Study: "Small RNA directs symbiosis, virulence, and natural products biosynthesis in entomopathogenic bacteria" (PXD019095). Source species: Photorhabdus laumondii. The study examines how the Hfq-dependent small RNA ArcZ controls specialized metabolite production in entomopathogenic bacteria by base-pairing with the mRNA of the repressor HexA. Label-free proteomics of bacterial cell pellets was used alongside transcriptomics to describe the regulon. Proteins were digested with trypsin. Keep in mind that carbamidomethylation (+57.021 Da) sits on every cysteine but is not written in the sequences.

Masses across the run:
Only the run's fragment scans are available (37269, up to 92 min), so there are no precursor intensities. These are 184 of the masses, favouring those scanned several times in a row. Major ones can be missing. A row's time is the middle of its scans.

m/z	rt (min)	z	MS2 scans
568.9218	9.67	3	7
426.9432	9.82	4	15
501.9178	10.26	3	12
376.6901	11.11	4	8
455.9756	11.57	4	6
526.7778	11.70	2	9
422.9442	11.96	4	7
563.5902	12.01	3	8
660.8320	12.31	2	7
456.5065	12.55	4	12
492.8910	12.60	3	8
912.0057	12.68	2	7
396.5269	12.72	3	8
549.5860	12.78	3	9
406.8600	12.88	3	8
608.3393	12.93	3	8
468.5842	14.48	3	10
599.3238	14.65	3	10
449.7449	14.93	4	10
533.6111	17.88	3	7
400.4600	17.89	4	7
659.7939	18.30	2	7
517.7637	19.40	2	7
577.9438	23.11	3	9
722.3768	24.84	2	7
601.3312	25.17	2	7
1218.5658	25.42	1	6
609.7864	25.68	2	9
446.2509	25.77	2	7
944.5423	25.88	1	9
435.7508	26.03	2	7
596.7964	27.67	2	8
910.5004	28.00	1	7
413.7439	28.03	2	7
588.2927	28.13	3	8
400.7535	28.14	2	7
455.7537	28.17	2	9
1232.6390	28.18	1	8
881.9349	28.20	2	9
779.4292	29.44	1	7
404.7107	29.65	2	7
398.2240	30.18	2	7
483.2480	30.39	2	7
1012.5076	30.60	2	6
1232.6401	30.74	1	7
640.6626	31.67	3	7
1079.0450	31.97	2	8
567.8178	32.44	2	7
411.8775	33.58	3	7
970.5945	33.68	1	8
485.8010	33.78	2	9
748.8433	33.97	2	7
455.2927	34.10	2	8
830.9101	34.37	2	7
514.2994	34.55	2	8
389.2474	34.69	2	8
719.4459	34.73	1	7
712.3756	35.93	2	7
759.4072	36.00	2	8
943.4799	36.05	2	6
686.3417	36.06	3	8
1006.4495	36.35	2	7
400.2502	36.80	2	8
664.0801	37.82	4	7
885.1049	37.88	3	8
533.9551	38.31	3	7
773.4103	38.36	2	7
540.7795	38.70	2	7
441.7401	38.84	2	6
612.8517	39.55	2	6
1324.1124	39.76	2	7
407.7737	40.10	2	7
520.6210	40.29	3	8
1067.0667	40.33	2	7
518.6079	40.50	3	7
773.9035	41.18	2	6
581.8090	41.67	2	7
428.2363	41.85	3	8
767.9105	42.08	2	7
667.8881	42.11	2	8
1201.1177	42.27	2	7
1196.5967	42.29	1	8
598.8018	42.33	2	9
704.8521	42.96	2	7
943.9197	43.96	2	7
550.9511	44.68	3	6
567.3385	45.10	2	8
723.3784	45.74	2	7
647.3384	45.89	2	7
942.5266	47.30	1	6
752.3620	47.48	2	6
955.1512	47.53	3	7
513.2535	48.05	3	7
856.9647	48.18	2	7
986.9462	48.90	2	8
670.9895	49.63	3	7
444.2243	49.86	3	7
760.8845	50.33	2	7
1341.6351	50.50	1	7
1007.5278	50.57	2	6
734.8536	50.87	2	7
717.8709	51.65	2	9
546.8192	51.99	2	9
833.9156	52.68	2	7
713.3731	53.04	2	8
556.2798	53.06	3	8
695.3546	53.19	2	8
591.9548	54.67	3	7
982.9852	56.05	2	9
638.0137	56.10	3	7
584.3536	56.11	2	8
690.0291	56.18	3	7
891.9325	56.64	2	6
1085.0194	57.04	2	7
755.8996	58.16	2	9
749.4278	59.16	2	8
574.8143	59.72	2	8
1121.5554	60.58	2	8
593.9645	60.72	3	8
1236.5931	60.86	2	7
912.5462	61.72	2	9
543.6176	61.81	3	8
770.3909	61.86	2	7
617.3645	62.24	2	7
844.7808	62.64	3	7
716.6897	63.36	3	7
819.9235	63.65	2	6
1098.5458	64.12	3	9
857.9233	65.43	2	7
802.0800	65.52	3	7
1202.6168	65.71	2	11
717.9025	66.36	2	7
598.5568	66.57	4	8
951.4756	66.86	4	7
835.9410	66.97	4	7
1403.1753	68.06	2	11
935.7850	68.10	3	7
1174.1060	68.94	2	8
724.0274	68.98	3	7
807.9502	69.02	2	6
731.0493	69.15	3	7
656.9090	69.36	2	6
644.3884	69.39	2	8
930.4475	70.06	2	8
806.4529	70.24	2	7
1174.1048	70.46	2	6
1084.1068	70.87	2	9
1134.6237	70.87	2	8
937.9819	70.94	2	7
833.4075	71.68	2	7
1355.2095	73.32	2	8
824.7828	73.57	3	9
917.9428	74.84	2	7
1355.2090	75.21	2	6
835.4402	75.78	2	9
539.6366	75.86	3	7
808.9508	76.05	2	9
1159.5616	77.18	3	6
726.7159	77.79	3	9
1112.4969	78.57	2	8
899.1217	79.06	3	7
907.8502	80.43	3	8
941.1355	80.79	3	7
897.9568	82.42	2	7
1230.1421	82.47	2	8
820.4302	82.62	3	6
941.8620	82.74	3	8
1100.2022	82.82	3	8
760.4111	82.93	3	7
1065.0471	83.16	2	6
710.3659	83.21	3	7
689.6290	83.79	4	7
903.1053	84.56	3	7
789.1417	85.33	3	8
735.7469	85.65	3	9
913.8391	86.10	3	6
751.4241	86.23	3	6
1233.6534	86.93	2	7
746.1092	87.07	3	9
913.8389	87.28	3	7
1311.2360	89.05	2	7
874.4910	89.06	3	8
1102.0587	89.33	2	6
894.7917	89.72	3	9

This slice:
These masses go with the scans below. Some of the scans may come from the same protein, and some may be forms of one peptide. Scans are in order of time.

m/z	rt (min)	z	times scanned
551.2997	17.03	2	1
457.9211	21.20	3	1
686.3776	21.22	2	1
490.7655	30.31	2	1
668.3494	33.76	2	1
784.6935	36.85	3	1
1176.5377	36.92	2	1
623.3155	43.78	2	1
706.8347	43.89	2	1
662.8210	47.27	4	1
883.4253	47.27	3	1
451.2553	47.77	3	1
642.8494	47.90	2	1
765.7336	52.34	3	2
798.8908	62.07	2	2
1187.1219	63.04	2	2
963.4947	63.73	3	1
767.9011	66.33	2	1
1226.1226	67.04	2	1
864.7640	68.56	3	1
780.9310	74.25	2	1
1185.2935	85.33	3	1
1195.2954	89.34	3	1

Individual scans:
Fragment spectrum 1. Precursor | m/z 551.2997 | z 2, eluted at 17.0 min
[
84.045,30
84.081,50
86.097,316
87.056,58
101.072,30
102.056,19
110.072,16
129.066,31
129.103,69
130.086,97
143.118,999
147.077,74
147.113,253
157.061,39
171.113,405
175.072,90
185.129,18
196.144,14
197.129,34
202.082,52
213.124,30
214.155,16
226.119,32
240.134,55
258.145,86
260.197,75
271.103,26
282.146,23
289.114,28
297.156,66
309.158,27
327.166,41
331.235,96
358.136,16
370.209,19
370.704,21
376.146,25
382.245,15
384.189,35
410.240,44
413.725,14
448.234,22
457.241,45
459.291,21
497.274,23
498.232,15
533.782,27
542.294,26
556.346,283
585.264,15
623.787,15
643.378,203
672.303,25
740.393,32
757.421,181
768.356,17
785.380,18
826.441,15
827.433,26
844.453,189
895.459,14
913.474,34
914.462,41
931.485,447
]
Peptide candidates:
1. GLSSNSPQAIK, 99%
Peak annotations: 143.12: a(2); 931.49: y(9); 171.11: b(2); 86.10: imm(L/I); 556.35: y(5); 147.11: y(1); 643.38: y(6); 844.45: y(8); 757.42: y(7); 130.09: y(1)-NH3; 331.24: y(3); 175.07: internal-SS; 258.15: b(3); 260.20: y(2); 147.08: internal-SS-CO; 129.10: y(1)-H2O; 297.16: internal-PQA; 87.06: imm(N); 240.13: b(3)-H2O; 202.08: internal-SN; 84.08: imm(K-NH3); 457.24: y(9)-H2O++; 410.24: internal-PQAI; 327.17: b(4)-H2O; 914.46: y(9)-NH3; 157.06: internal-SS-H2O; 384.19: internal-SPQA; 913.47: y(9)-H2O; 740.39: y(7)-NH3; 226.12: internal-PQ; 84.05: imm(Q-NH3); 101.07: imm(Q); 289.11: internal-SSN; 542.29: precursor-H2O++; 271.10: internal-SSN-H2O; 827.43: y(8)-NH3; 376.15: internal-SSNS; 370.70: y(7)-NH3++; 459.29: y(4); 370.21: y(7)-H2O++; 185.13: internal-AI; 826.44: y(8)-H2O; 413.73: y(8)-H2O++

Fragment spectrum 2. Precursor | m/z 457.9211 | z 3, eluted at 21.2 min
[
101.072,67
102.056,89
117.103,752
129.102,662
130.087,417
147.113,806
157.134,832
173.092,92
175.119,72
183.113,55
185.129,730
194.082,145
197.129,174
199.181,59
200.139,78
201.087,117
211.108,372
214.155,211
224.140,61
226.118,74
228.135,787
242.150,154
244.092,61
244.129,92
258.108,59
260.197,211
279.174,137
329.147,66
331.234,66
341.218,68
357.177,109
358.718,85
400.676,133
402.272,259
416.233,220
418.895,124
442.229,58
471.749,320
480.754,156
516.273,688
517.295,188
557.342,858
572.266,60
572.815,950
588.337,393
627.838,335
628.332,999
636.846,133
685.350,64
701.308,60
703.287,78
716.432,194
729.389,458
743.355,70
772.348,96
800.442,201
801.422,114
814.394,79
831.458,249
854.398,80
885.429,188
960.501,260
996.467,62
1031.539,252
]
Peptide candidates:
1. VQLAEDKADAALK, 99%
Peak annotations: 628.33: y(12)-NH3++; 572.82: y(11)++; 157.13: internal-LA-CO; 147.11: y(1); 228.14: b(2); 185.13: internal-LA; 516.27: y(10)++; 129.10: y(1)-H2O; 130.09: y(1)-NH3; 588.34: y(6); 211.11: b(2)-NH3; 627.84: y(12)-H2O++; 471.75: y(9)-H2O++; 960.50: y(9); 402.27: y(4); 1031.54: y(10); 831.46: y(8); 416.23: y(8)++; 214.16: internal-QL-CO; 260.20: y(2); 716.43: y(7); 517.30: y(5); 480.75: y(9)++; 242.15: internal-QL; 636.85: y(12)++; 201.09: internal-AE; 244.13: internal-DK; 173.09: internal-AE-CO; 102.06: imm(E); 358.72: y(7)++; 200.14: a(2); 341.22: b(3); 101.07: imm(Q); 331.23: y(3); 329.15: internal-ADAA; 258.11: internal-ADA; 442.23: internal-QLAE

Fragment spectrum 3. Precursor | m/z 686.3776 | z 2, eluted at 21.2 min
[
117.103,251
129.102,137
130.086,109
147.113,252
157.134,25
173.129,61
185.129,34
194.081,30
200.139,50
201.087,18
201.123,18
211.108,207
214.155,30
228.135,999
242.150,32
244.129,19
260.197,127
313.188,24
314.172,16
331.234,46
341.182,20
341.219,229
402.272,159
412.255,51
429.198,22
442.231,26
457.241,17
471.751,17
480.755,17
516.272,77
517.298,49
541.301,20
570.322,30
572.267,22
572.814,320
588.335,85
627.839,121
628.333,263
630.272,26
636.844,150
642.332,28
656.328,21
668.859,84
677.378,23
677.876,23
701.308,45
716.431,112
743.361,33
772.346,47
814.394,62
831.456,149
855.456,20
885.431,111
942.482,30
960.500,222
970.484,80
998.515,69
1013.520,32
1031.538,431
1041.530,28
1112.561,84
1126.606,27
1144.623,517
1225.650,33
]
The same neutral mass as scan 2, in a different charge state and at about the same time. Shared peaks include that scan's y(7), y(8), y(9), y(9)++, y(10), y(10)++, y(11)++ and y(12)++.
Peptide candidates:
1. VQLAEDKADAALK, 99%
Peak annotations: 228.14: b(2); 1144.62: y(11); 1031.54: y(10); 572.81: y(11)++; 628.33: y(12)-NH3++; 147.11: y(1); 341.22: b(3); 960.50: y(9); 211.11: b(2)-NH3; 402.27: y(4); 636.84: y(12)++; 831.46: y(8); 129.10: y(1)-H2O; 260.20: y(2); 627.84: y(12)-H2O++; 716.43: y(7); 130.09: y(1)-NH3; 588.34: y(6); 1112.56: b(11); 970.48: b(9); 516.27: y(10)++; 412.26: b(4); 200.14: a(2); 517.30: y(5); 331.23: y(3); 185.13: internal-LA; 1225.65: b(12); 242.15: internal-QL; 1013.52: y(10)-H2O; 570.32: y(6)-H2O; 214.16: internal-QL-CO; 942.48: y(9)-H2O; 1041.53: b(10); 1126.61: y(11)-H2O; 442.23: internal-QLAE; 157.13: internal-LA-CO; 313.19: internal-QLA; 677.88: precursor-H2O++ 13C; 677.38: precursor-H2O++; 429.20: internal-LAED; 656.33: b(6); 855.46: b(8); 541.30: b(5); 244.13: internal-DK; 201.09: internal-AE; 471.75: y(9)-H2O++; 480.76: y(9)++; 314.17: internal-LAE

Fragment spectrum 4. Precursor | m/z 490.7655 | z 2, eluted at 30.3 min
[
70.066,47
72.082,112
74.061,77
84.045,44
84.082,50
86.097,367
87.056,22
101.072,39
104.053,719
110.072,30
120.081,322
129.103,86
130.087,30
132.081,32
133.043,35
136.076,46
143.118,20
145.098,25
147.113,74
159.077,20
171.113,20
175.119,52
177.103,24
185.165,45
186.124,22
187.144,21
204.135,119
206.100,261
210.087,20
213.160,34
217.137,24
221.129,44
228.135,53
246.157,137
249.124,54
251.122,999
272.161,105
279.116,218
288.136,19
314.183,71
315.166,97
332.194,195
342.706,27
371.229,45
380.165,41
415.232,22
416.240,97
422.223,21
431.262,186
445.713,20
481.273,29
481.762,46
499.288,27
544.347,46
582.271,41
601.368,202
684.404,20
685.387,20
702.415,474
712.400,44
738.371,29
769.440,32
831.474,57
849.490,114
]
Peptide candidates:
1. MFTGIVQGK, 99%
Peak annotations: 251.12: a(2); 104.05: imm(M); 702.42: y(7); 86.10: imm(L/I); 120.08: imm(F); 279.12: b(2); 601.37: y(6); 332.19: y(3); 431.26: y(4); 204.14: y(2); 849.49: y(8); 72.08: imm(V); 272.16: internal-TGI; 315.17: y(3)-NH3; 416.24: y(8)-H2O++; 129.10: y(1)-H2O; 74.06: imm(T); 147.11: y(1); 314.18: y(3)-H2O; 831.47: y(8)-H2O; 249.12: internal-FT; 228.14: internal-VQ; 84.08: imm(K-NH3); 544.35: y(5); 481.76: precursor-H2O++; 185.17: internal-IV-CO; 371.23: internal-TGIV; 84.05: imm(Q-NH3); 221.13: internal-FT-CO; 380.17: b(3); 101.07: imm(Q); 213.16: internal-IV; 130.09: y(1)-NH3; 342.71: y(7)-H2O++; 186.12: y(2)-H2O; 143.12: internal-GI-CO; 159.08: internal-TG; 684.40: y(7)-H2O; 685.39: y(7)-NH3; 171.11: internal-GI

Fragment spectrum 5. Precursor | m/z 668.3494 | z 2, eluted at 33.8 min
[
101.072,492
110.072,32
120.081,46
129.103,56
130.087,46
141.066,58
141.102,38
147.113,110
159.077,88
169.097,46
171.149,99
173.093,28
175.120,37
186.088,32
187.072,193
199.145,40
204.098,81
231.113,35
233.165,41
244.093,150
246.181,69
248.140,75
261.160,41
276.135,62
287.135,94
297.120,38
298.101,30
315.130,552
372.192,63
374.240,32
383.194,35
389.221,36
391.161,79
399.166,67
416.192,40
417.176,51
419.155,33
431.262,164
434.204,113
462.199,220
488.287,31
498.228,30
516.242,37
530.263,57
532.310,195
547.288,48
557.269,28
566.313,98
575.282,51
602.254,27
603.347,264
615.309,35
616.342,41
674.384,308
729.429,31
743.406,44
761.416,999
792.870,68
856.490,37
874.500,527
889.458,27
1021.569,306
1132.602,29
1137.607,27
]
Peptide candidates:
1. ADQFLSAATGQVK, 99%
Peak annotations: 761.42: y(8); 315.13: b(3); 874.50: y(9); 101.07: imm(Q); 674.38: y(7); 1021.57: y(10); 603.35: y(6); 462.20: b(4); 532.31: y(5); 187.07: b(2); 431.26: y(4); 244.09: internal-DQ; 434.20: a(4); 147.11: y(1); 566.31: y(11)-H2O++; 287.14: a(3); 159.08: a(2); 391.16: internal-DQF; 248.14: internal-QF-CO; 246.18: y(2); 276.14: internal-QF; 129.10: y(1)-H2O; 575.28: b(5); 547.29: a(5); 120.08: imm(F); 130.09: y(1)-NH3; 743.41: y(8)-H2O; 261.16: internal-FL; 233.17: internal-FL-CO; 297.12: b(3)-H2O; 856.49: y(9)-H2O; 389.22: internal-QFL; 186.09: internal-GQ; 374.24: y(3); 298.10: b(3)-NH3; 1132.60: y(11)-NH3; 557.27: b(5)-H2O; 173.09: internal-AT

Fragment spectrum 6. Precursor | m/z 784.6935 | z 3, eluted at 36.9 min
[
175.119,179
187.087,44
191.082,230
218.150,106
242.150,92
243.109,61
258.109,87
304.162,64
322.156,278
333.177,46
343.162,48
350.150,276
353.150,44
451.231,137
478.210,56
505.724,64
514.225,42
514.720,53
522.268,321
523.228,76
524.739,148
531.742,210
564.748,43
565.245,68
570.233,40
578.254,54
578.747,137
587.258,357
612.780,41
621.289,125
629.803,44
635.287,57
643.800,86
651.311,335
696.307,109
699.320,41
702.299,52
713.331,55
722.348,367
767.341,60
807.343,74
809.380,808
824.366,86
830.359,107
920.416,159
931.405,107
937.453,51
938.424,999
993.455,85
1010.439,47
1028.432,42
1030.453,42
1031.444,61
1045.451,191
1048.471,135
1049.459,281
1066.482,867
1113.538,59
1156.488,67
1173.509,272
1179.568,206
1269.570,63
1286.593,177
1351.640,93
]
Peptide candidates:
1. YWQSHQTNQLQESAEAFER, 99%
Peak annotations: 938.42: y(8); 1066.48: y(9); 809.38: y(7); 722.35: y(6); 587.26: b(9)++; 651.31: y(5); 522.27: y(4); 1049.46: y(9)-NH3; 322.16: a(2); 350.15: b(2); 1173.51: b(9); 1179.57: y(10); 1045.45: b(8); 175.12: y(1); 1286.59: b(10); 920.42: y(8)-H2O; 524.74: y(9)-H2O++; 451.23: y(3); 578.75: b(9)-NH3++; 1048.47: y(9)-H2O; 830.36: b(6); 931.41: b(7); 242.15: internal-QL; 258.11: internal-QE; 643.80: b(10)++; 993.46: y(17)-NH3++; 523.23: b(8)++; 565.25: b(4); 1156.49: b(9)-NH3; 304.16: y(2); 1269.57: b(10)-NH3; 243.11: internal-NQ; 635.29: b(10)-NH3++; 478.21: b(3); 578.25: b(9)-H2O++; 514.72: b(8)-NH3++; 702.30: b(5); 514.23: b(8)-H2O++; 1028.43: b(8)-NH3; 699.32: b(11)-NH3++

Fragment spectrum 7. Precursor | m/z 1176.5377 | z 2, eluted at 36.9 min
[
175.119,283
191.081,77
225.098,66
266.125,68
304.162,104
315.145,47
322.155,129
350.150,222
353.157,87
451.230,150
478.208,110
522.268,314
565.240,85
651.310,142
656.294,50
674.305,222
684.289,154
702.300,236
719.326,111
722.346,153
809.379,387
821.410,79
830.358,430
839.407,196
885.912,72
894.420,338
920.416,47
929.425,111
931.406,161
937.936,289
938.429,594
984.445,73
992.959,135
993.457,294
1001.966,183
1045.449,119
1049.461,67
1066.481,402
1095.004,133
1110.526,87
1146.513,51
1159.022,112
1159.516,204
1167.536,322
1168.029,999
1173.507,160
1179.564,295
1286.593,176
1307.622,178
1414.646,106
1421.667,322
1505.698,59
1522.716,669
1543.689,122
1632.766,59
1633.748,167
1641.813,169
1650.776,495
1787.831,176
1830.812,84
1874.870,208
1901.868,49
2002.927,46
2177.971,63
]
Same neutral mass as scan 6, at another charge and at about the same time. Shared peaks include that scan's y(3), y(4), y(5), y(6), y(7), y(8), y(9) and y(10).
Peptide candidates:
1. YWQSHQTNQLQESAEAFER, 99%
Peak annotations: 1168.03: precursor-NH3++; 1522.72: y(13); 938.43: y(8); 1650.78: y(14); 830.36: b(6); 1066.48: y(9); 809.38: y(7); 894.42: y(15)++; 1421.67: y(12); 1167.54: precursor-H2O++; 522.27: y(4); 1179.56: y(10); 993.46: y(17)-NH3++; 937.94: y(16)++; 175.12: y(1); 702.30: b(5); 350.15: b(2); 674.31: a(5); 1874.87: y(16); 1001.97: y(17)++; 1307.62: y(11); 1286.59: b(10); 1787.83: y(15); 1633.75: y(14)-NH3; 931.41: b(7); 1173.51: b(9); 684.29: b(5)-H2O; 722.35: y(6); 451.23: y(3); 651.31: y(5); 992.96: y(17)-H2O++; 1095.00: y(18)++; 322.16: a(2); 1543.69: b(12); 1045.45: b(8); 929.43: y(16)-NH3++; 478.21: b(3); 1414.65: b(11); 304.16: y(2); 353.16: internal-QSH; 565.24: b(4); 1830.81: b(15); 885.91: y(15)-NH3++; 266.13: internal-HQ; 1049.46: y(9)-NH3; 225.10: internal-SH; 2177.97: b(18); 1505.70: y(13)-NH3; 1632.77: y(14)-H2O; 315.15: internal-WQ; 920.42: y(8)-H2O; 2002.93: y(17)

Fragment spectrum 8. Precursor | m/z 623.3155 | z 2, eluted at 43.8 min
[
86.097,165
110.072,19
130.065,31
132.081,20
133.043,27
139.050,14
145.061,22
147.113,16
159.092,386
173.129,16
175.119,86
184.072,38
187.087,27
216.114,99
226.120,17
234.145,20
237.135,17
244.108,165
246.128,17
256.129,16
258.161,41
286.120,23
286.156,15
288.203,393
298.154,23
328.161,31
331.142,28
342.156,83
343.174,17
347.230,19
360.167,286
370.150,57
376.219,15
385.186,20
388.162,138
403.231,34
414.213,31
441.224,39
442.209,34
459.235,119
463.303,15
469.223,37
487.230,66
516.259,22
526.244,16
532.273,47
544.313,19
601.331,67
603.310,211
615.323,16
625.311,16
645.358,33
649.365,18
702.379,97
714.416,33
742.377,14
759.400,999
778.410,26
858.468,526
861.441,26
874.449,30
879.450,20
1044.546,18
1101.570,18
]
Peptide candidates:
1. GSGWVGVAEDIR, 99%
Peak annotations: 759.40: y(7); 858.47: y(8); 288.20: y(2); 159.09: imm(W); 360.17: a(4); 603.31: y(5); 244.11: internal-GW; 86.10: imm(L/I); 388.16: b(4); 459.24: a(5); 216.11: internal-GW-CO; 702.38: y(6); 175.12: y(1); 487.23: b(5); 370.15: b(4)-H2O; 532.27: y(4); 258.16: internal-WV-CO; 184.07: b(3)-H2O; 469.22: b(5)-H2O; 403.23: y(3); 331.14: internal-SGW; 145.06: b(2); 1044.55: y(9); 1101.57: y(10); 343.17: internal-GWV; 625.31: b(7)-H2O; 526.24: b(6)-H2O; 286.16: internal-WV; 742.38: y(7)-NH3
Probably mixed in: HVLLADETICIGPAASAK (3+), giving 147.11: y(1); 237.14: b(2); 376.22: y(4); 463.30: b(4); 544.31: y(6); 601.33: y(7); 649.37: b(6); 714.42: y(8); 778.41: b(7); 874.45: y(9); 879.45: b(8)

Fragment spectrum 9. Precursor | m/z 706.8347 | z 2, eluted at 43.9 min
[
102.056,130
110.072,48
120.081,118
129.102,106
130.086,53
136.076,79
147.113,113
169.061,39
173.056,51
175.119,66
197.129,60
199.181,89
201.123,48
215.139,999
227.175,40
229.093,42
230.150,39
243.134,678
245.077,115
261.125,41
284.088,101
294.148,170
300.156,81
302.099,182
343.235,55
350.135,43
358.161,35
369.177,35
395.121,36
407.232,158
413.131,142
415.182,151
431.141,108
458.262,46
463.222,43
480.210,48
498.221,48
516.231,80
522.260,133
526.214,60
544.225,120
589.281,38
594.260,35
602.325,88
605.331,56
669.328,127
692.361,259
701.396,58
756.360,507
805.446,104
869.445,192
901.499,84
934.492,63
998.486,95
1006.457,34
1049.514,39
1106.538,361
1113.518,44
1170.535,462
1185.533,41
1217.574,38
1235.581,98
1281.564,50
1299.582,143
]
Peptide candidates:
1. IEGDEISFDLM[+15.9949]K, 99%
Peak annotations: 215.14: a(2); 243.13: b(2); 756.36: y(6); 1170.54: y(10); 1106.54: y(10)-CH4SO; 692.36: y(6)-CH4SO; 869.45: y(7); 302.10: internal-EGD; 294.15: y(2); 407.23: y(3); 415.18: b(4); 1299.58: y(11); 522.26: y(4); 102.06: imm(E); 669.33: y(5); 544.23: b(5); 120.08: imm(F); 245.08: internal-DE; 147.11: y(1); 431.14: internal-EGDE; 129.10: y(1)-H2O; 805.45: y(7)-CH4SO; 284.09: internal-EGD-H2O; 1235.58: y(11)-CH4SO; 998.49: y(8); 300.16: b(3); 516.23: a(5); 934.49: y(8)-CH4SO; 526.21: b(5)-H2O; 605.33: y(5)-CH4SO; 343.24: y(3)-CH4SO; 130.09: y(1)-NH3; 173.06: internal-GD; 1281.56: y(11)-H2O; 201.12: internal-IS; 458.26: y(4)-CH4SO; 1113.52: y(9); 350.14: internal-SFD; 463.22: internal-ISFD; 261.13: internal-LM[+15.9949]; 1049.51: y(9)-CH4SO; 230.15: y(2)-CH4SO; 358.16: internal-DEI

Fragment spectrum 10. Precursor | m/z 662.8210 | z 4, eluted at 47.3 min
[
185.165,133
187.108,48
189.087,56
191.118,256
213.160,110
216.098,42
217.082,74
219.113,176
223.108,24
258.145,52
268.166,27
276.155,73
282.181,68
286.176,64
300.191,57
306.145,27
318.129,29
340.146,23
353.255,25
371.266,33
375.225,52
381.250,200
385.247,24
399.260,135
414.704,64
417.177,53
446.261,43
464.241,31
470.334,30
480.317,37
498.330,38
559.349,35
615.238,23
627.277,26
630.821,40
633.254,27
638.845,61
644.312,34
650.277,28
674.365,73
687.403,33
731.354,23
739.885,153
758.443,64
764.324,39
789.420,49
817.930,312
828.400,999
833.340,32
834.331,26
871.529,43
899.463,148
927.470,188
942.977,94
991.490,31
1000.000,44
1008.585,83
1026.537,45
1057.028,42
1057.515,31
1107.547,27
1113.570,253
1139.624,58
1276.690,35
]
Peptide candidates:
1. FASETNNSYGVMAHMHLAQLAVEK, 99%
Peak annotations: 817.93: y(15)++; 191.12: a(2); 219.11: b(2); 739.89: y(13)++; 899.46: y(16)++; 942.98: y(17)++; 1008.59: y(9); 217.08: internal-SE; 276.16: y(2); 674.37: y(12)++; 758.44: y(7); 638.85: y(11)++; 1139.62: y(10); 189.09: internal-SE-CO; 417.18: b(4)-H2O; 375.23: y(3); 258.15: y(2)-H2O; 789.42: y(14)++; 1000.00: y(18)++; 871.53: y(8); 446.26: y(4); 216.10: internal-TN; 1057.03: y(19)++; 764.32: b(7); 559.35: y(5); 1276.69: y(11); 687.40: y(6); 833.34: b(8)-H2O; 1057.52: y(19)++ 13C; 991.49: y(18)-NH3++; 318.13: internal-SET; 650.28: b(6); 306.15: b(3); 1107.55: y(20)++; 633.25: b(6)-NH3; 834.33: b(8)-NH3; 340.15: internal-MAH
Probably mixed in: LVSVVPSPEWGR (2+), giving 213.16: b(2); 300.19: b(3); 399.26: b(4); 498.33: b(5); 644.31: y(5); 731.35: y(6); 828.40: y(7); 927.47: y(8); 1026.54: y(9); 1113.57: y(10)

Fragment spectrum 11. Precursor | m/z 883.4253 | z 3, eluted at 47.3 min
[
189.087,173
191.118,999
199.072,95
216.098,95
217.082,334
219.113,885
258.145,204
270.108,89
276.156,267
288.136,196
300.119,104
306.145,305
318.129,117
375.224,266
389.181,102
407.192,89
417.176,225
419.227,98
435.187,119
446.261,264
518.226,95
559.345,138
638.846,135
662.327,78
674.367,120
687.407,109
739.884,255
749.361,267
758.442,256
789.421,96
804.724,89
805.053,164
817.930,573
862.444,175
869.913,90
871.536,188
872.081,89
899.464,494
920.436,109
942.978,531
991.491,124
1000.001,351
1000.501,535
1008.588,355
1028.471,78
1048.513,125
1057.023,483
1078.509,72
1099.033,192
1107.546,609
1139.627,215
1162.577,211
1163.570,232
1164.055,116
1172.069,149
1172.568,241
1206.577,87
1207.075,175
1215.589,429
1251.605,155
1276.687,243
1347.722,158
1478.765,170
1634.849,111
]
Same neutral mass as scan 10, in a different charge state and at about the same time. The peaks in common include that scan's y(13)++, y(14)++, y(15)++, y(16)++, y(17)++, y(18)++, y(19)++ and y(20)++.
Peptide candidates:
1. FASETNNSYGVMAHMHLAQLAVEK, 99%
Peak annotations: 191.12: a(2); 219.11: b(2); 1107.55: y(20)++; 817.93: y(15)++; 1000.50: y(18)++ 13C; 942.98: y(17)++; 899.46: y(16)++; 1057.02: y(19)++; 1215.59: y(22)++; 1008.59: y(9); 1000.00: y(18)++; 217.08: internal-SE; 306.15: b(3); 276.16: y(2); 375.22: y(3); 446.26: y(4); 758.44: y(7); 739.88: y(13)++; 1276.69: y(11); 1172.57: y(21)++ 13C; 417.18: b(4)-H2O; 1139.63: y(10); 258.15: y(2)-H2O; 288.14: b(3)-H2O; 1099.03: y(20)-NH3++; 1207.08: y(22)-NH3++; 189.09: internal-SE-CO; 1478.77: y(13); 1347.72: y(12); 1172.07: y(21)++; 559.35: y(5); 638.85: y(11)++; 1048.51: y(19)-NH3++; 991.49: y(18)-NH3++; 674.37: y(12)++; 435.19: b(4); 318.13: internal-SET; 1634.85: y(15); 687.41: y(6); 300.12: internal-SET-H2O; 789.42: y(14)++; 199.07: internal-SE-H2O; 518.23: b(5)-H2O; 216.10: internal-TN; 407.19: a(4); 1206.58: y(22)-H2O++

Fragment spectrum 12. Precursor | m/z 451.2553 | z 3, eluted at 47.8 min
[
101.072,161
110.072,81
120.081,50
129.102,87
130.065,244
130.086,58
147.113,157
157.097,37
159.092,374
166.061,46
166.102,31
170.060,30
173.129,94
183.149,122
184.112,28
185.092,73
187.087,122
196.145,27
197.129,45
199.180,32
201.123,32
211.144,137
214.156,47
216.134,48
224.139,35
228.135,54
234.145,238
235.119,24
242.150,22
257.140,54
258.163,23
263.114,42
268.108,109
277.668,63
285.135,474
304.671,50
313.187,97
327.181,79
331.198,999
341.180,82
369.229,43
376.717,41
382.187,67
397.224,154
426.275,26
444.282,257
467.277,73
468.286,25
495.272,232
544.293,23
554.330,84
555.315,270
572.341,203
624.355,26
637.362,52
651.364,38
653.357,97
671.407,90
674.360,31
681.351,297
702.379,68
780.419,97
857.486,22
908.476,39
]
Peptide candidates:
1. FHPIWVQLPSK, 99%
Peak annotations: 331.20: y(3); 285.14: b(2); 159.09: imm(W); 681.35: b(5); 555.32: y(5)-NH3; 444.28: y(4); 234.15: y(2); 495.27: b(4); 572.34: y(5); 101.07: imm(Q); 147.11: y(1); 397.22: internal-PIW; 211.14: internal-PI; 183.15: internal-PI-CO; 313.19: y(3)-H2O; 780.42: b(6); 653.36: a(5); 671.41: y(6); 129.10: y(1)-H2O; 554.33: y(5)-H2O; 341.18: b(5)++; 110.07: imm(H); 185.09: internal-PS; 467.28: a(4); 382.19: b(3); 277.67: y(5)-H2O++; 130.09: y(1)-NH3; 257.14: a(2); 228.14: internal-VQ; 120.08: imm(F); 216.13: y(2)-H2O; 214.16: internal-QL-CO; 908.48: b(7); 157.10: y(3)-H2O++; 166.10: y(3)++; 426.28: y(4)-H2O; 624.36: internal-PIWVQ; 468.29: a(4) 13C; 235.12: internal-HP; 857.49: y(7); 242.15: internal-QL

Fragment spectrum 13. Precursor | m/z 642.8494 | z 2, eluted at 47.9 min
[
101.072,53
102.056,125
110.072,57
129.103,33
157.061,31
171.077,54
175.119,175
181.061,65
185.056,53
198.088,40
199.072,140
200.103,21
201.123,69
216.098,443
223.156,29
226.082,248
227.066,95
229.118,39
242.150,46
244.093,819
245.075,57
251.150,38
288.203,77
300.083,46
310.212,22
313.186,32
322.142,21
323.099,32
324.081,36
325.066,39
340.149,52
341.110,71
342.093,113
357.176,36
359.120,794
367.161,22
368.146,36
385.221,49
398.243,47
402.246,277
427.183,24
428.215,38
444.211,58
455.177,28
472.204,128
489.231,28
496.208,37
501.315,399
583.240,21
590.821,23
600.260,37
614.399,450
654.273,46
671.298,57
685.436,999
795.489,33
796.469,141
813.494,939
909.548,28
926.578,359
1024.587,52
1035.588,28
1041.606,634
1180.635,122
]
Peptide candidates:
1. NEDLQALVNIR, 99%
Peak annotations: 685.44: y(6); 813.49: y(7); 244.09: b(2); 359.12: b(3); 1041.61: y(9); 614.40: y(5); 216.10: a(2); 501.32: y(4); 926.58: y(8); 402.25: y(3); 226.08: b(2)-H2O; 175.12: y(1); 796.47: y(7)-NH3; 472.20: b(4); 102.06: imm(E); 342.09: b(3)-NH3; 227.07: b(2)-NH3; 288.20: y(2); 341.11: b(3)-H2O; 201.12: internal-DL-CO; 444.21: a(4); 245.08: internal-ED; 671.30: b(6); 101.07: imm(Q); 1024.59: y(9)-NH3; 385.22: y(3)-NH3; 398.24: internal-ALVN; 654.27: b(6)-NH3; 242.15: internal-LQ; 229.12: internal-DL; 428.22: internal-DLQA; 600.26: b(5); 357.18: internal-DLQ; 313.19: internal-LQA; 455.18: b(4)-NH3; 909.55: y(8)-NH3; 200.10: internal-QA; 583.24: b(5)-NH3

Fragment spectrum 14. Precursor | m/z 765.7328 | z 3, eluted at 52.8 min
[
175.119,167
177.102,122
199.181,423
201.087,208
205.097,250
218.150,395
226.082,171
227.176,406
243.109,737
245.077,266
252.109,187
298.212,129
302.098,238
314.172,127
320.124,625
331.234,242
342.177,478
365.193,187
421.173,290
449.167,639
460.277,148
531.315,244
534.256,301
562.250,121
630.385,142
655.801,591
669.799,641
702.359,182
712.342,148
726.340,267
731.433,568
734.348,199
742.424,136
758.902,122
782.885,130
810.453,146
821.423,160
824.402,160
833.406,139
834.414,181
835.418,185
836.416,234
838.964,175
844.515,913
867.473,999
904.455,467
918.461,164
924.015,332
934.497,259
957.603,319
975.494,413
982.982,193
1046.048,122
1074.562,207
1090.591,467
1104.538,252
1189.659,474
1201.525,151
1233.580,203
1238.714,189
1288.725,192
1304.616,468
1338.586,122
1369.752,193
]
Peptide candidates:
1. FGDEIGGHLMSGHIITVAEIAK, 99%
Peak annotations: 867.47: y(17)++; 844.52: y(8); 669.80: b(13)++; 449.17: b(4); 320.12: b(3); 731.43: y(7); 218.15: y(2); 924.02: y(18)++; 957.60: y(9); 534.26: a(5); 421.17: a(4); 726.34: b(14)++; 245.08: internal-DE; 205.10: b(2); 531.32: y(5); 331.23: y(3); 302.10: internal-GDE; 201.09: internal-AE; 1074.56: y(21)++; 982.98: b(19)++; 1369.75: y(13); 1238.71: y(12); 252.11: internal-GGH; 365.19: internal-IGGH; 838.96: y(16)++; 918.46: b(18)++; 824.40: b(16)-H2O++; 1201.53: b(12); 460.28: y(4); 810.45: y(15)++; 630.39: y(6); 833.41: b(16)++; 782.89: b(15)++; 314.17: internal-AEI; 177.10: a(2); 1338.59: b(13); 1046.05: y(20)++; 562.25: b(5)
Probably mixed in: ILAEEAGLDVVMDR (2+), giving 175.12: y(1); 227.18: b(2); 298.21: b(3); 734.35: y(6); 904.46: y(8); 975.49: y(9); 1104.54: y(10); 1233.58: y(11); 1304.62: y(12)

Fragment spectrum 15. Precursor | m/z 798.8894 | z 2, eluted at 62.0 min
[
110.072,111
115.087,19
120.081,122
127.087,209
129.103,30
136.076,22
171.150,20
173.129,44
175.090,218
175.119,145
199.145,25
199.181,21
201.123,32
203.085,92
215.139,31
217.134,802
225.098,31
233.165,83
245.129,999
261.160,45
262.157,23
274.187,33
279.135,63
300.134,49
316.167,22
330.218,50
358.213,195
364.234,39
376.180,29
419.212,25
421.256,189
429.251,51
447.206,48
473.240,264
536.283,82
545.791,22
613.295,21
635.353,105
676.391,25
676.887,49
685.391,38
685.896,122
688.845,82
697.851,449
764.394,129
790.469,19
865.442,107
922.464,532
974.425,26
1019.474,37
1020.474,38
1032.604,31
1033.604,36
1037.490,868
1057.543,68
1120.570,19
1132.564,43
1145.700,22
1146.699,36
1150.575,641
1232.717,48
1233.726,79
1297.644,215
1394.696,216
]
Peptide candidates:
1. AMPFIDGTEVDFVR, 99%
Peak annotations: 245.13: internal-PF; 1037.49: y(9); 217.13: internal-PF-CO; 1150.58: y(10); 922.46: y(8); 697.85: y(12)++; 473.24: internal-PFID; 175.09: a(2); 1394.70: y(12); 1297.64: y(11); 358.21: internal-PFI; 421.26: y(3); 175.12: y(1); 764.39: y(6); 120.08: imm(F); 865.44: y(7); 635.35: y(5); 203.09: b(2); 233.17: internal-FI-CO; 536.28: y(4); 688.85: y(12)-H2O++; 447.21: b(4); 261.16: internal-FI; 1132.56: y(10)-H2O; 1020.47: y(9)-H2O 13C; 1019.47: y(9)-H2O; 274.19: y(2); 419.21: a(4)

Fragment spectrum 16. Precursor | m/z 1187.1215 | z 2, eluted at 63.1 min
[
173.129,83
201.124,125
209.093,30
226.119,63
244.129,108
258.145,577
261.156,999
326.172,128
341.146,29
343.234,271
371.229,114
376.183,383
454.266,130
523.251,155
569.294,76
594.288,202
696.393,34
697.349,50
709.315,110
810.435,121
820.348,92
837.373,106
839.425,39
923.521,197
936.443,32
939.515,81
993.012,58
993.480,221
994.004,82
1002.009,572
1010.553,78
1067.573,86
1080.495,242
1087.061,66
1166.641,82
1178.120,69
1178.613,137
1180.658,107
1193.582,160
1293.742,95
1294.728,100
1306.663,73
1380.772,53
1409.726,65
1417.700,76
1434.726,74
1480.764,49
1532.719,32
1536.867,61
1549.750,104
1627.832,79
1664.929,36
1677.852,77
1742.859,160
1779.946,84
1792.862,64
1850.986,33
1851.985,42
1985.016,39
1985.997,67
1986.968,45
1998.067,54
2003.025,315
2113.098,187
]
Peptide candidates: unassigned
Seems to contain ions of: SLGIPLDKDQLLSGVQDAFNNK (2+), giving 201.12: b(2); 258.15: b(3); 261.16: y(2); 371.23: b(4); 696.39: b(7); 939.52: b(9); 1067.57: b(10); 1180.66: b(11); 1293.74: b(12); 1380.77: b(13); 1536.87: b(15); 1664.93: b(16); 1779.95: b(17); 1850.99: b(18); 1998.07: b(19)

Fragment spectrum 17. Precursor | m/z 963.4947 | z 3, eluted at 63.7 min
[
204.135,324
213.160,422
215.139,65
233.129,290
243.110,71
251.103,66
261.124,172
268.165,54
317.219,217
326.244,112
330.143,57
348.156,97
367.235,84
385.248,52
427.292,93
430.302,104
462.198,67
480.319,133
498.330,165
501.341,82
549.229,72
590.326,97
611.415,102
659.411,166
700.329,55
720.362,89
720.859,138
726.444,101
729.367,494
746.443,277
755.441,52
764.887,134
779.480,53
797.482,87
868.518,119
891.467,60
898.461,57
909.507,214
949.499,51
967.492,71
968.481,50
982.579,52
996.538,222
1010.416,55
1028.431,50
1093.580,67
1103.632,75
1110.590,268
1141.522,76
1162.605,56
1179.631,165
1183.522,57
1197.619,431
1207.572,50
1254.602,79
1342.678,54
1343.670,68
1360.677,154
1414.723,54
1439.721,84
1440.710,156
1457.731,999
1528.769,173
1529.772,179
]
Peptide candidates:
1. LVLTALDAANQSYAPYSNSYSGTALLGK, 99%
Peak annotations: 1457.73: y(14); 729.37: y(14)++; 213.16: b(2); 204.14: y(2); 233.13: internal-PY-CO; 746.44: y(8); 996.54: y(10); 317.22: y(3); 909.51: y(9); 261.12: internal-PY; 659.41: y(7); 1179.63: b(12)-H2O; 498.33: b(5); 1440.71: y(14)-NH3; 720.86: y(14)-NH3++; 764.89: y(15)++; 480.32: b(5)-H2O; 868.52: b(9); 326.24: b(3); 430.30: y(4); 611.42: b(6); 726.44: b(7); 348.16: internal-PYS; 427.29: b(4); 720.36: y(14)-H2O++; 797.48: b(8); 1439.72: y(14)-H2O; 501.34: y(5); 549.23: internal-PYSNS; 243.11: internal-NQ; 462.20: internal-PYSN; 251.10: internal-SY; 215.14: internal-LT; 330.14: internal-NQS; 1414.72: b(14)-NH3; 385.25: internal-VLTA

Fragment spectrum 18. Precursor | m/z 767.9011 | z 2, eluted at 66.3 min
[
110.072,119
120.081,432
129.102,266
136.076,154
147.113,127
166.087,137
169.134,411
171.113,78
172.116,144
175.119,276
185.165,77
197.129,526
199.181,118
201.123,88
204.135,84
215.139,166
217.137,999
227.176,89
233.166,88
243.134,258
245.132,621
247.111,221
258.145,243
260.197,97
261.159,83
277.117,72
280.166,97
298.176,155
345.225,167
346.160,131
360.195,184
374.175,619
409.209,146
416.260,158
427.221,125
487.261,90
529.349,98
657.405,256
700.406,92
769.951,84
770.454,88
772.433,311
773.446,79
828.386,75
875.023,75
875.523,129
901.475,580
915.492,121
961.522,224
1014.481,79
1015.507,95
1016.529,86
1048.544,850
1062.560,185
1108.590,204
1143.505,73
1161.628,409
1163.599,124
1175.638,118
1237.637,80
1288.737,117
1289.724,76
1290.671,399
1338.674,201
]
Peptide candidates:
1. MLELFEDQLAGIR, 99%
Peak annotations: 217.14: a(2); 1048.54: y(9); 245.13: b(2); 374.18: b(3); 901.48: y(8); 120.08: imm(F); 1161.63: y(10); 1290.67: y(11); 772.43: y(7); 175.12: y(1); 243.13: internal-LE; 657.41: y(6); 345.23: y(3); 215.14: internal-LE-CO; 416.26: y(4); 529.35: y(5); 487.26: b(4); 233.17: internal-LF-CO; 261.16: internal-LF; 773.45: y(7) 13C; 171.11: internal-GI; 277.12: internal-FE

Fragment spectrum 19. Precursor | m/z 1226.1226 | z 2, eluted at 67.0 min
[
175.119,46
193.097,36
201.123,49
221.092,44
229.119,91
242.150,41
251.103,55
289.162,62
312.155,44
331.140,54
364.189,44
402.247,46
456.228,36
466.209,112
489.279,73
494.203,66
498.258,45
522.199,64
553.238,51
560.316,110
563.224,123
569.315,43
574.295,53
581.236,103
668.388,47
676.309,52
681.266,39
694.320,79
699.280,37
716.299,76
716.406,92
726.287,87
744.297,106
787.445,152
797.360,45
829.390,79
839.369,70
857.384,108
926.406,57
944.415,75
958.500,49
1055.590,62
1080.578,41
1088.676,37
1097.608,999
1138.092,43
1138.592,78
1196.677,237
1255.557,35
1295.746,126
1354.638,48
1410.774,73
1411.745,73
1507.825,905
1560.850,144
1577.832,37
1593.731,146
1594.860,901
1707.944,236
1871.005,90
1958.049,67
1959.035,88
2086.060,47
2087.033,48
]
Peptide candidates:
1. YSGWSYISPDVVPNVAGVASINR, 99%
Peak annotations: 1097.61: y(11); 1507.83: y(15); 1594.86: y(16); 1196.68: y(12); 1707.94: y(17); 787.45: y(8); 1295.75: y(13); 563.22: b(5)-H2O; 466.21: a(4); 560.32: y(5); 857.38: b(7); 744.30: b(6); 581.24: b(5); 716.41: y(7); 1871.01: y(18); 1959.04: y(19) 13C; 726.29: b(6)-H2O; 829.39: a(7); 716.30: a(6); 944.42: b(8); 1410.77: y(14); 489.28: y(4); 839.37: b(7)-H2O; 1958.05: y(19); 494.20: b(4); 289.16: y(2); 926.41: b(8)-H2O; 251.10: b(2); 331.14: internal-SGW; 553.24: a(5); 201.12: internal-IS; 1354.64: b(12); 175.12: y(1); 402.25: y(3); 364.19: internal-SYI; 312.16: internal-PDV; 1080.58: y(11)-NH3; 1577.83: y(16)-NH3; 1255.56: b(11)

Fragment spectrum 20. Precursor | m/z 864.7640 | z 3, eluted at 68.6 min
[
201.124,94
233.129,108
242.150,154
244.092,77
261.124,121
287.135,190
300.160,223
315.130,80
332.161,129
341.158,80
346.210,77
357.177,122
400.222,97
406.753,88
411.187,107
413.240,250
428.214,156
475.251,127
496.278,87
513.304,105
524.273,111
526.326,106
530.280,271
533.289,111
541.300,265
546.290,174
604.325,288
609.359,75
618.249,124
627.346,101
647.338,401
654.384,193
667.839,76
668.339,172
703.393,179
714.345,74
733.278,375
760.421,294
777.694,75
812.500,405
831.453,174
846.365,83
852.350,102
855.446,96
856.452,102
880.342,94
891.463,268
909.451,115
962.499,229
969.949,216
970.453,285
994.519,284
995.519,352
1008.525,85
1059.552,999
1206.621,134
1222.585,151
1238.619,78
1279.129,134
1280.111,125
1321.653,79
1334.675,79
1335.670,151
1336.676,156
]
Peptide candidates:
1. LQDALLPYAGNDDFPAMLTAEQAK, 99%
Peak annotations: 1059.55: y(10); 647.34: y(6); 760.42: y(7); 970.45: y(18)++ 13C; 530.28: y(10)++; 891.46: y(8); 541.30: b(5); 413.24: internal-DALL; 962.50: y(9); 300.16: internal-DAL; 969.95: y(18)++; 654.38: b(6); 546.29: y(5); 428.21: b(4); 242.15: b(2); 1206.62: y(11); 332.16: internal-PYA; 475.25: y(4); 618.25: internal-PYAGND; 357.18: b(3); 261.12: internal-PY; 524.27: b(5)-NH3; 233.13: internal-PY-CO; 411.19: b(4)-NH3; 513.30: a(5); 400.22: a(4); 201.12: y(2)-NH3; 315.13: internal-QDA; 1321.65: y(12); 346.21: y(3); 244.09: internal-QD

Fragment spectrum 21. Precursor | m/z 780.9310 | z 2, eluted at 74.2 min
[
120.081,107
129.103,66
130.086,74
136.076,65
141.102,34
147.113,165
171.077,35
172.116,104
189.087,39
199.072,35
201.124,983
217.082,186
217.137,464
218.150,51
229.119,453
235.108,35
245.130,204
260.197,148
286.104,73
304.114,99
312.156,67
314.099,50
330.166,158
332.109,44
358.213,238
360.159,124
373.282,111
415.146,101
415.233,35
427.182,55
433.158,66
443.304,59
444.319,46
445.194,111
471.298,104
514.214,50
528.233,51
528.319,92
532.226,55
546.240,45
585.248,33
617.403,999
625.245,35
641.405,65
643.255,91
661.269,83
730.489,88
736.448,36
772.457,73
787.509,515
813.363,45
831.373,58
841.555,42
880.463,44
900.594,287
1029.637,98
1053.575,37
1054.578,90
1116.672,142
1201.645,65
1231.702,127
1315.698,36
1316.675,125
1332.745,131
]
Peptide candidates:
1. DITDSELGIPFLLK, 99%
Peak annotations: 617.40: y(5); 201.12: a(2); 787.51: y(7); 217.14: internal-PF-CO; 229.12: b(2); 900.59: y(8); 358.21: internal-IPF; 245.13: internal-PF; 217.08: internal-TD; 147.11: y(1); 330.17: b(3); 260.20: y(2); 1116.67: y(10); 1332.75: y(12); 1231.70: y(11); 373.28: y(3); 445.19: b(4); 120.08: imm(F); 471.30: internal-IPFL; 304.11: internal-TDS; 1029.64: y(9); 643.26: b(6)-H2O; 730.49: y(6); 661.27: b(6); 130.09: y(1)-NH3; 286.10: internal-TDS-H2O; 312.16: b(3)-H2O; 129.10: y(1)-H2O; 433.16: internal-TDSE; 831.37: b(8); 427.18: b(4)-H2O; 532.23: b(5); 514.21: b(5)-H2O; 314.10: internal-DSE-H2O; 813.36: b(8)-H2O; 332.11: internal-DSE; 189.09: internal-TD-CO; 199.07: internal-TD-H2O; 415.23: internal-GIPF

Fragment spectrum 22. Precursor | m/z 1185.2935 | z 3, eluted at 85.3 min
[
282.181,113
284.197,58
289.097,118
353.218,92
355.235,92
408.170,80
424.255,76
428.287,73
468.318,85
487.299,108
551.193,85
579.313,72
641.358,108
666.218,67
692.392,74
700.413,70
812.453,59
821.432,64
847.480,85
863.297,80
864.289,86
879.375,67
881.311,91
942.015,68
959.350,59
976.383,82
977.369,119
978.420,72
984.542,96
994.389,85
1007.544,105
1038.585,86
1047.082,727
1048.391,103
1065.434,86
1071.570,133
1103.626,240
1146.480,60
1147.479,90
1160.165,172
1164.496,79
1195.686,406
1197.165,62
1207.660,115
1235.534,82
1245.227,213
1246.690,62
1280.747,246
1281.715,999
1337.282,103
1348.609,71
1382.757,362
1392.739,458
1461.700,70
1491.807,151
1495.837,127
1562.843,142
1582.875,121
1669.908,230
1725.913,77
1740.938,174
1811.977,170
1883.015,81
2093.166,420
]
Peptide candidates:
1. ACGFDDNTLAVALLPLAAASSLTPISHFNVGAIAR, 99%
Peak annotations: 1281.72: y(12); 1047.08: y(21)++; 2093.17: y(21); 1195.69: y(24)++; 1382.76: y(13); 1280.75: y(26)++; 1103.63: y(22)++; 1669.91: y(16); 1245.23: y(25)++; 1740.94: y(17); 1160.17: y(23)++; 1811.98: y(18); 1071.57: y(10); 1495.84: y(14); 1582.88: y(15); 977.37: b(9)-NH3; 289.10: b(3); 282.18: internal-PLA; 487.30: y(5); 641.36: y(12)++; 1048.39: b(10)-NH3; 1337.28: y(27)++; 984.54: y(9); 355.24: internal-LAVA; 353.22: internal-PLAA; 881.31: b(8); 1147.48: b(11)-NH3; 1065.43: b(10); 864.29: b(8)-NH3; 994.39: b(9); 551.19: b(5); 847.48: y(8); 976.38: b(9)-H2O; 1235.53: b(12); 1883.02: y(19); 863.30: b(8)-H2O; 1164.50: b(11); 424.26: internal-PLAAA; 1348.61: b(13); 1461.70: b(14); 700.41: y(7); 942.02: y(19)++; 666.22: b(6); 1146.48: b(11)-H2O; 284.20: internal-LAV
Probably mixed in: LSEGEEYAVGQSISVEIFADVK (2+), giving 579.31: y(5); 692.39: y(6); 821.43: y(7); 879.38: b(8); 1007.54: y(9); 1207.66: y(11); 1392.74: y(13); 1491.81: y(14); 1562.84: y(15); 1725.91: y(16)

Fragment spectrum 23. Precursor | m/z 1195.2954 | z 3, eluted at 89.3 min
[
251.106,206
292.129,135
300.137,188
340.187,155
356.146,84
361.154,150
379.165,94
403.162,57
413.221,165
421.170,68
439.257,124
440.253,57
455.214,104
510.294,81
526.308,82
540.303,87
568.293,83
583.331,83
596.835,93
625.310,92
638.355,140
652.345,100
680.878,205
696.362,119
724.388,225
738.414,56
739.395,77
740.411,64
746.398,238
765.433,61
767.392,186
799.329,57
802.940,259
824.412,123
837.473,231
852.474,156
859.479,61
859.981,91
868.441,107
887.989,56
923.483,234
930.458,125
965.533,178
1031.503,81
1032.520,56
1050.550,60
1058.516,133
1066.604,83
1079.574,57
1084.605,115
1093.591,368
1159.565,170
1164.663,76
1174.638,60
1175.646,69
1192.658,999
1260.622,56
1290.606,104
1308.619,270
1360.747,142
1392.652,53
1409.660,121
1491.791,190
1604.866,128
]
Peptide candidates: not identified

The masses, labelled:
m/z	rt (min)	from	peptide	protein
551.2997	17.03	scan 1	GLSSNSPQAIK	Ancillary SecYEG translocon subunit (A0A6L9JME0)
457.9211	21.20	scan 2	VQLAEDKADAALK	Ancillary SecYEG translocon subunit (A0A6L9JME0)
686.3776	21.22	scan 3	VQLAEDKADAALK	Ancillary SecYEG translocon subunit (A0A6L9JME0)
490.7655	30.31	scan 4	MFTGIVQGK	Riboflavin synthase (A0A6L9JIE9)
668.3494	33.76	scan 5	ADQFLSAATGQVK	Ancillary SecYEG translocon subunit (A0A6L9JME0)
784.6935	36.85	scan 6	YWQSHQTNQLQESAEAFER	Ancillary SecYEG translocon subunit (A0A6L9JME0)
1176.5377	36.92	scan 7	YWQSHQTNQLQESAEAFER	Ancillary SecYEG translocon subunit (A0A6L9JME0)
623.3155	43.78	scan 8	GSGWVGVAEDIR	Ancillary SecYEG translocon subunit (A0A6L9JME0)
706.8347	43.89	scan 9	IEGDEISFDLM[+15.9949]K	Riboflavin synthase (A0A6L9JIE9)
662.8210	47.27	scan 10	FASETNNSYGVMAHMHLAQLAVEK	Ancillary SecYEG translocon subunit (A0A6L9JME0)
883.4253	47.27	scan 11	FASETNNSYGVMAHMHLAQLAVEK	Ancillary SecYEG translocon subunit (A0A6L9JME0)
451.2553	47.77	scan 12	FHPIWVQLPSK	cdd
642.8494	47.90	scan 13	NEDLQALVNIR	Ancillary SecYEG translocon subunit (A0A6L9JME0)
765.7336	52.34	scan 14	FGDEIGGHLMSGHIITVAEIAK	Riboflavin synthase (A0A6L9JIE9)
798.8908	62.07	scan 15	AMPFIDGTEVDFVR	sufA
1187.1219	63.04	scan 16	no label	-
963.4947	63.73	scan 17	LVLTALDAANQSYAPYSNSYSGTALLGK	cdd
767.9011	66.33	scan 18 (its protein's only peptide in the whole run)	MLELFEDQLAGIR	Aspartyl/asparaginyl beta-hydroxylase domain-containing protein (A0A6L9JKL2) (rests on one peptide)
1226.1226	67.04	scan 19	YSGWSYISPDVVPNVAGVASINR	Twin-arginine translocation signal domain-containing protein (A0A6L9JSI2)
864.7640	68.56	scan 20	LQDALLPYAGNDDFPAMLTAEQAK	cdd
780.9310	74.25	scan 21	DITDSELGIPFLLK	Twin-arginine translocation signal domain-containing protein (A0A6L9JSI2)
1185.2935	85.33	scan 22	ACGFDDNTLAVALLPLAAASSLTPISHFNVGAIAR	cdd
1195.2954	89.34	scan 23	no label	-

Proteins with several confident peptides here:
- Scans 1, 2, 3, 5, 6, 7, 8, 10, 11 and 13: 7 peptides of Ancillary SecYEG translocon subunit (GPY51_03070, A0A6L9JME0). These scans cover residues 41-59, 78-101, 107-130, 134-146, 153-164 and 184-194 of its 206 residues.
- Scans 4, 9 and 14: 3 peptides of Riboflavin synthase (GPY51_02065, A0A6L9JIE9). These scans cover residues 1-9, 54-65 and 90-111 of its 225 residues.
- Scans 12, 17, 20 and 22: 4 peptides of Cytidine deaminase (cdd, Q7N6K3). These scans cover residues 5-39, 44-78 and 192-219 of its 294 residues.
- Scans 19 and 21: 2 peptides of Twin-arginine translocation signal domain-containing protein (GPY51_17940, A0A6L9JSI2). These scans cover residues 72-85 and 113-135 of its 277 residues.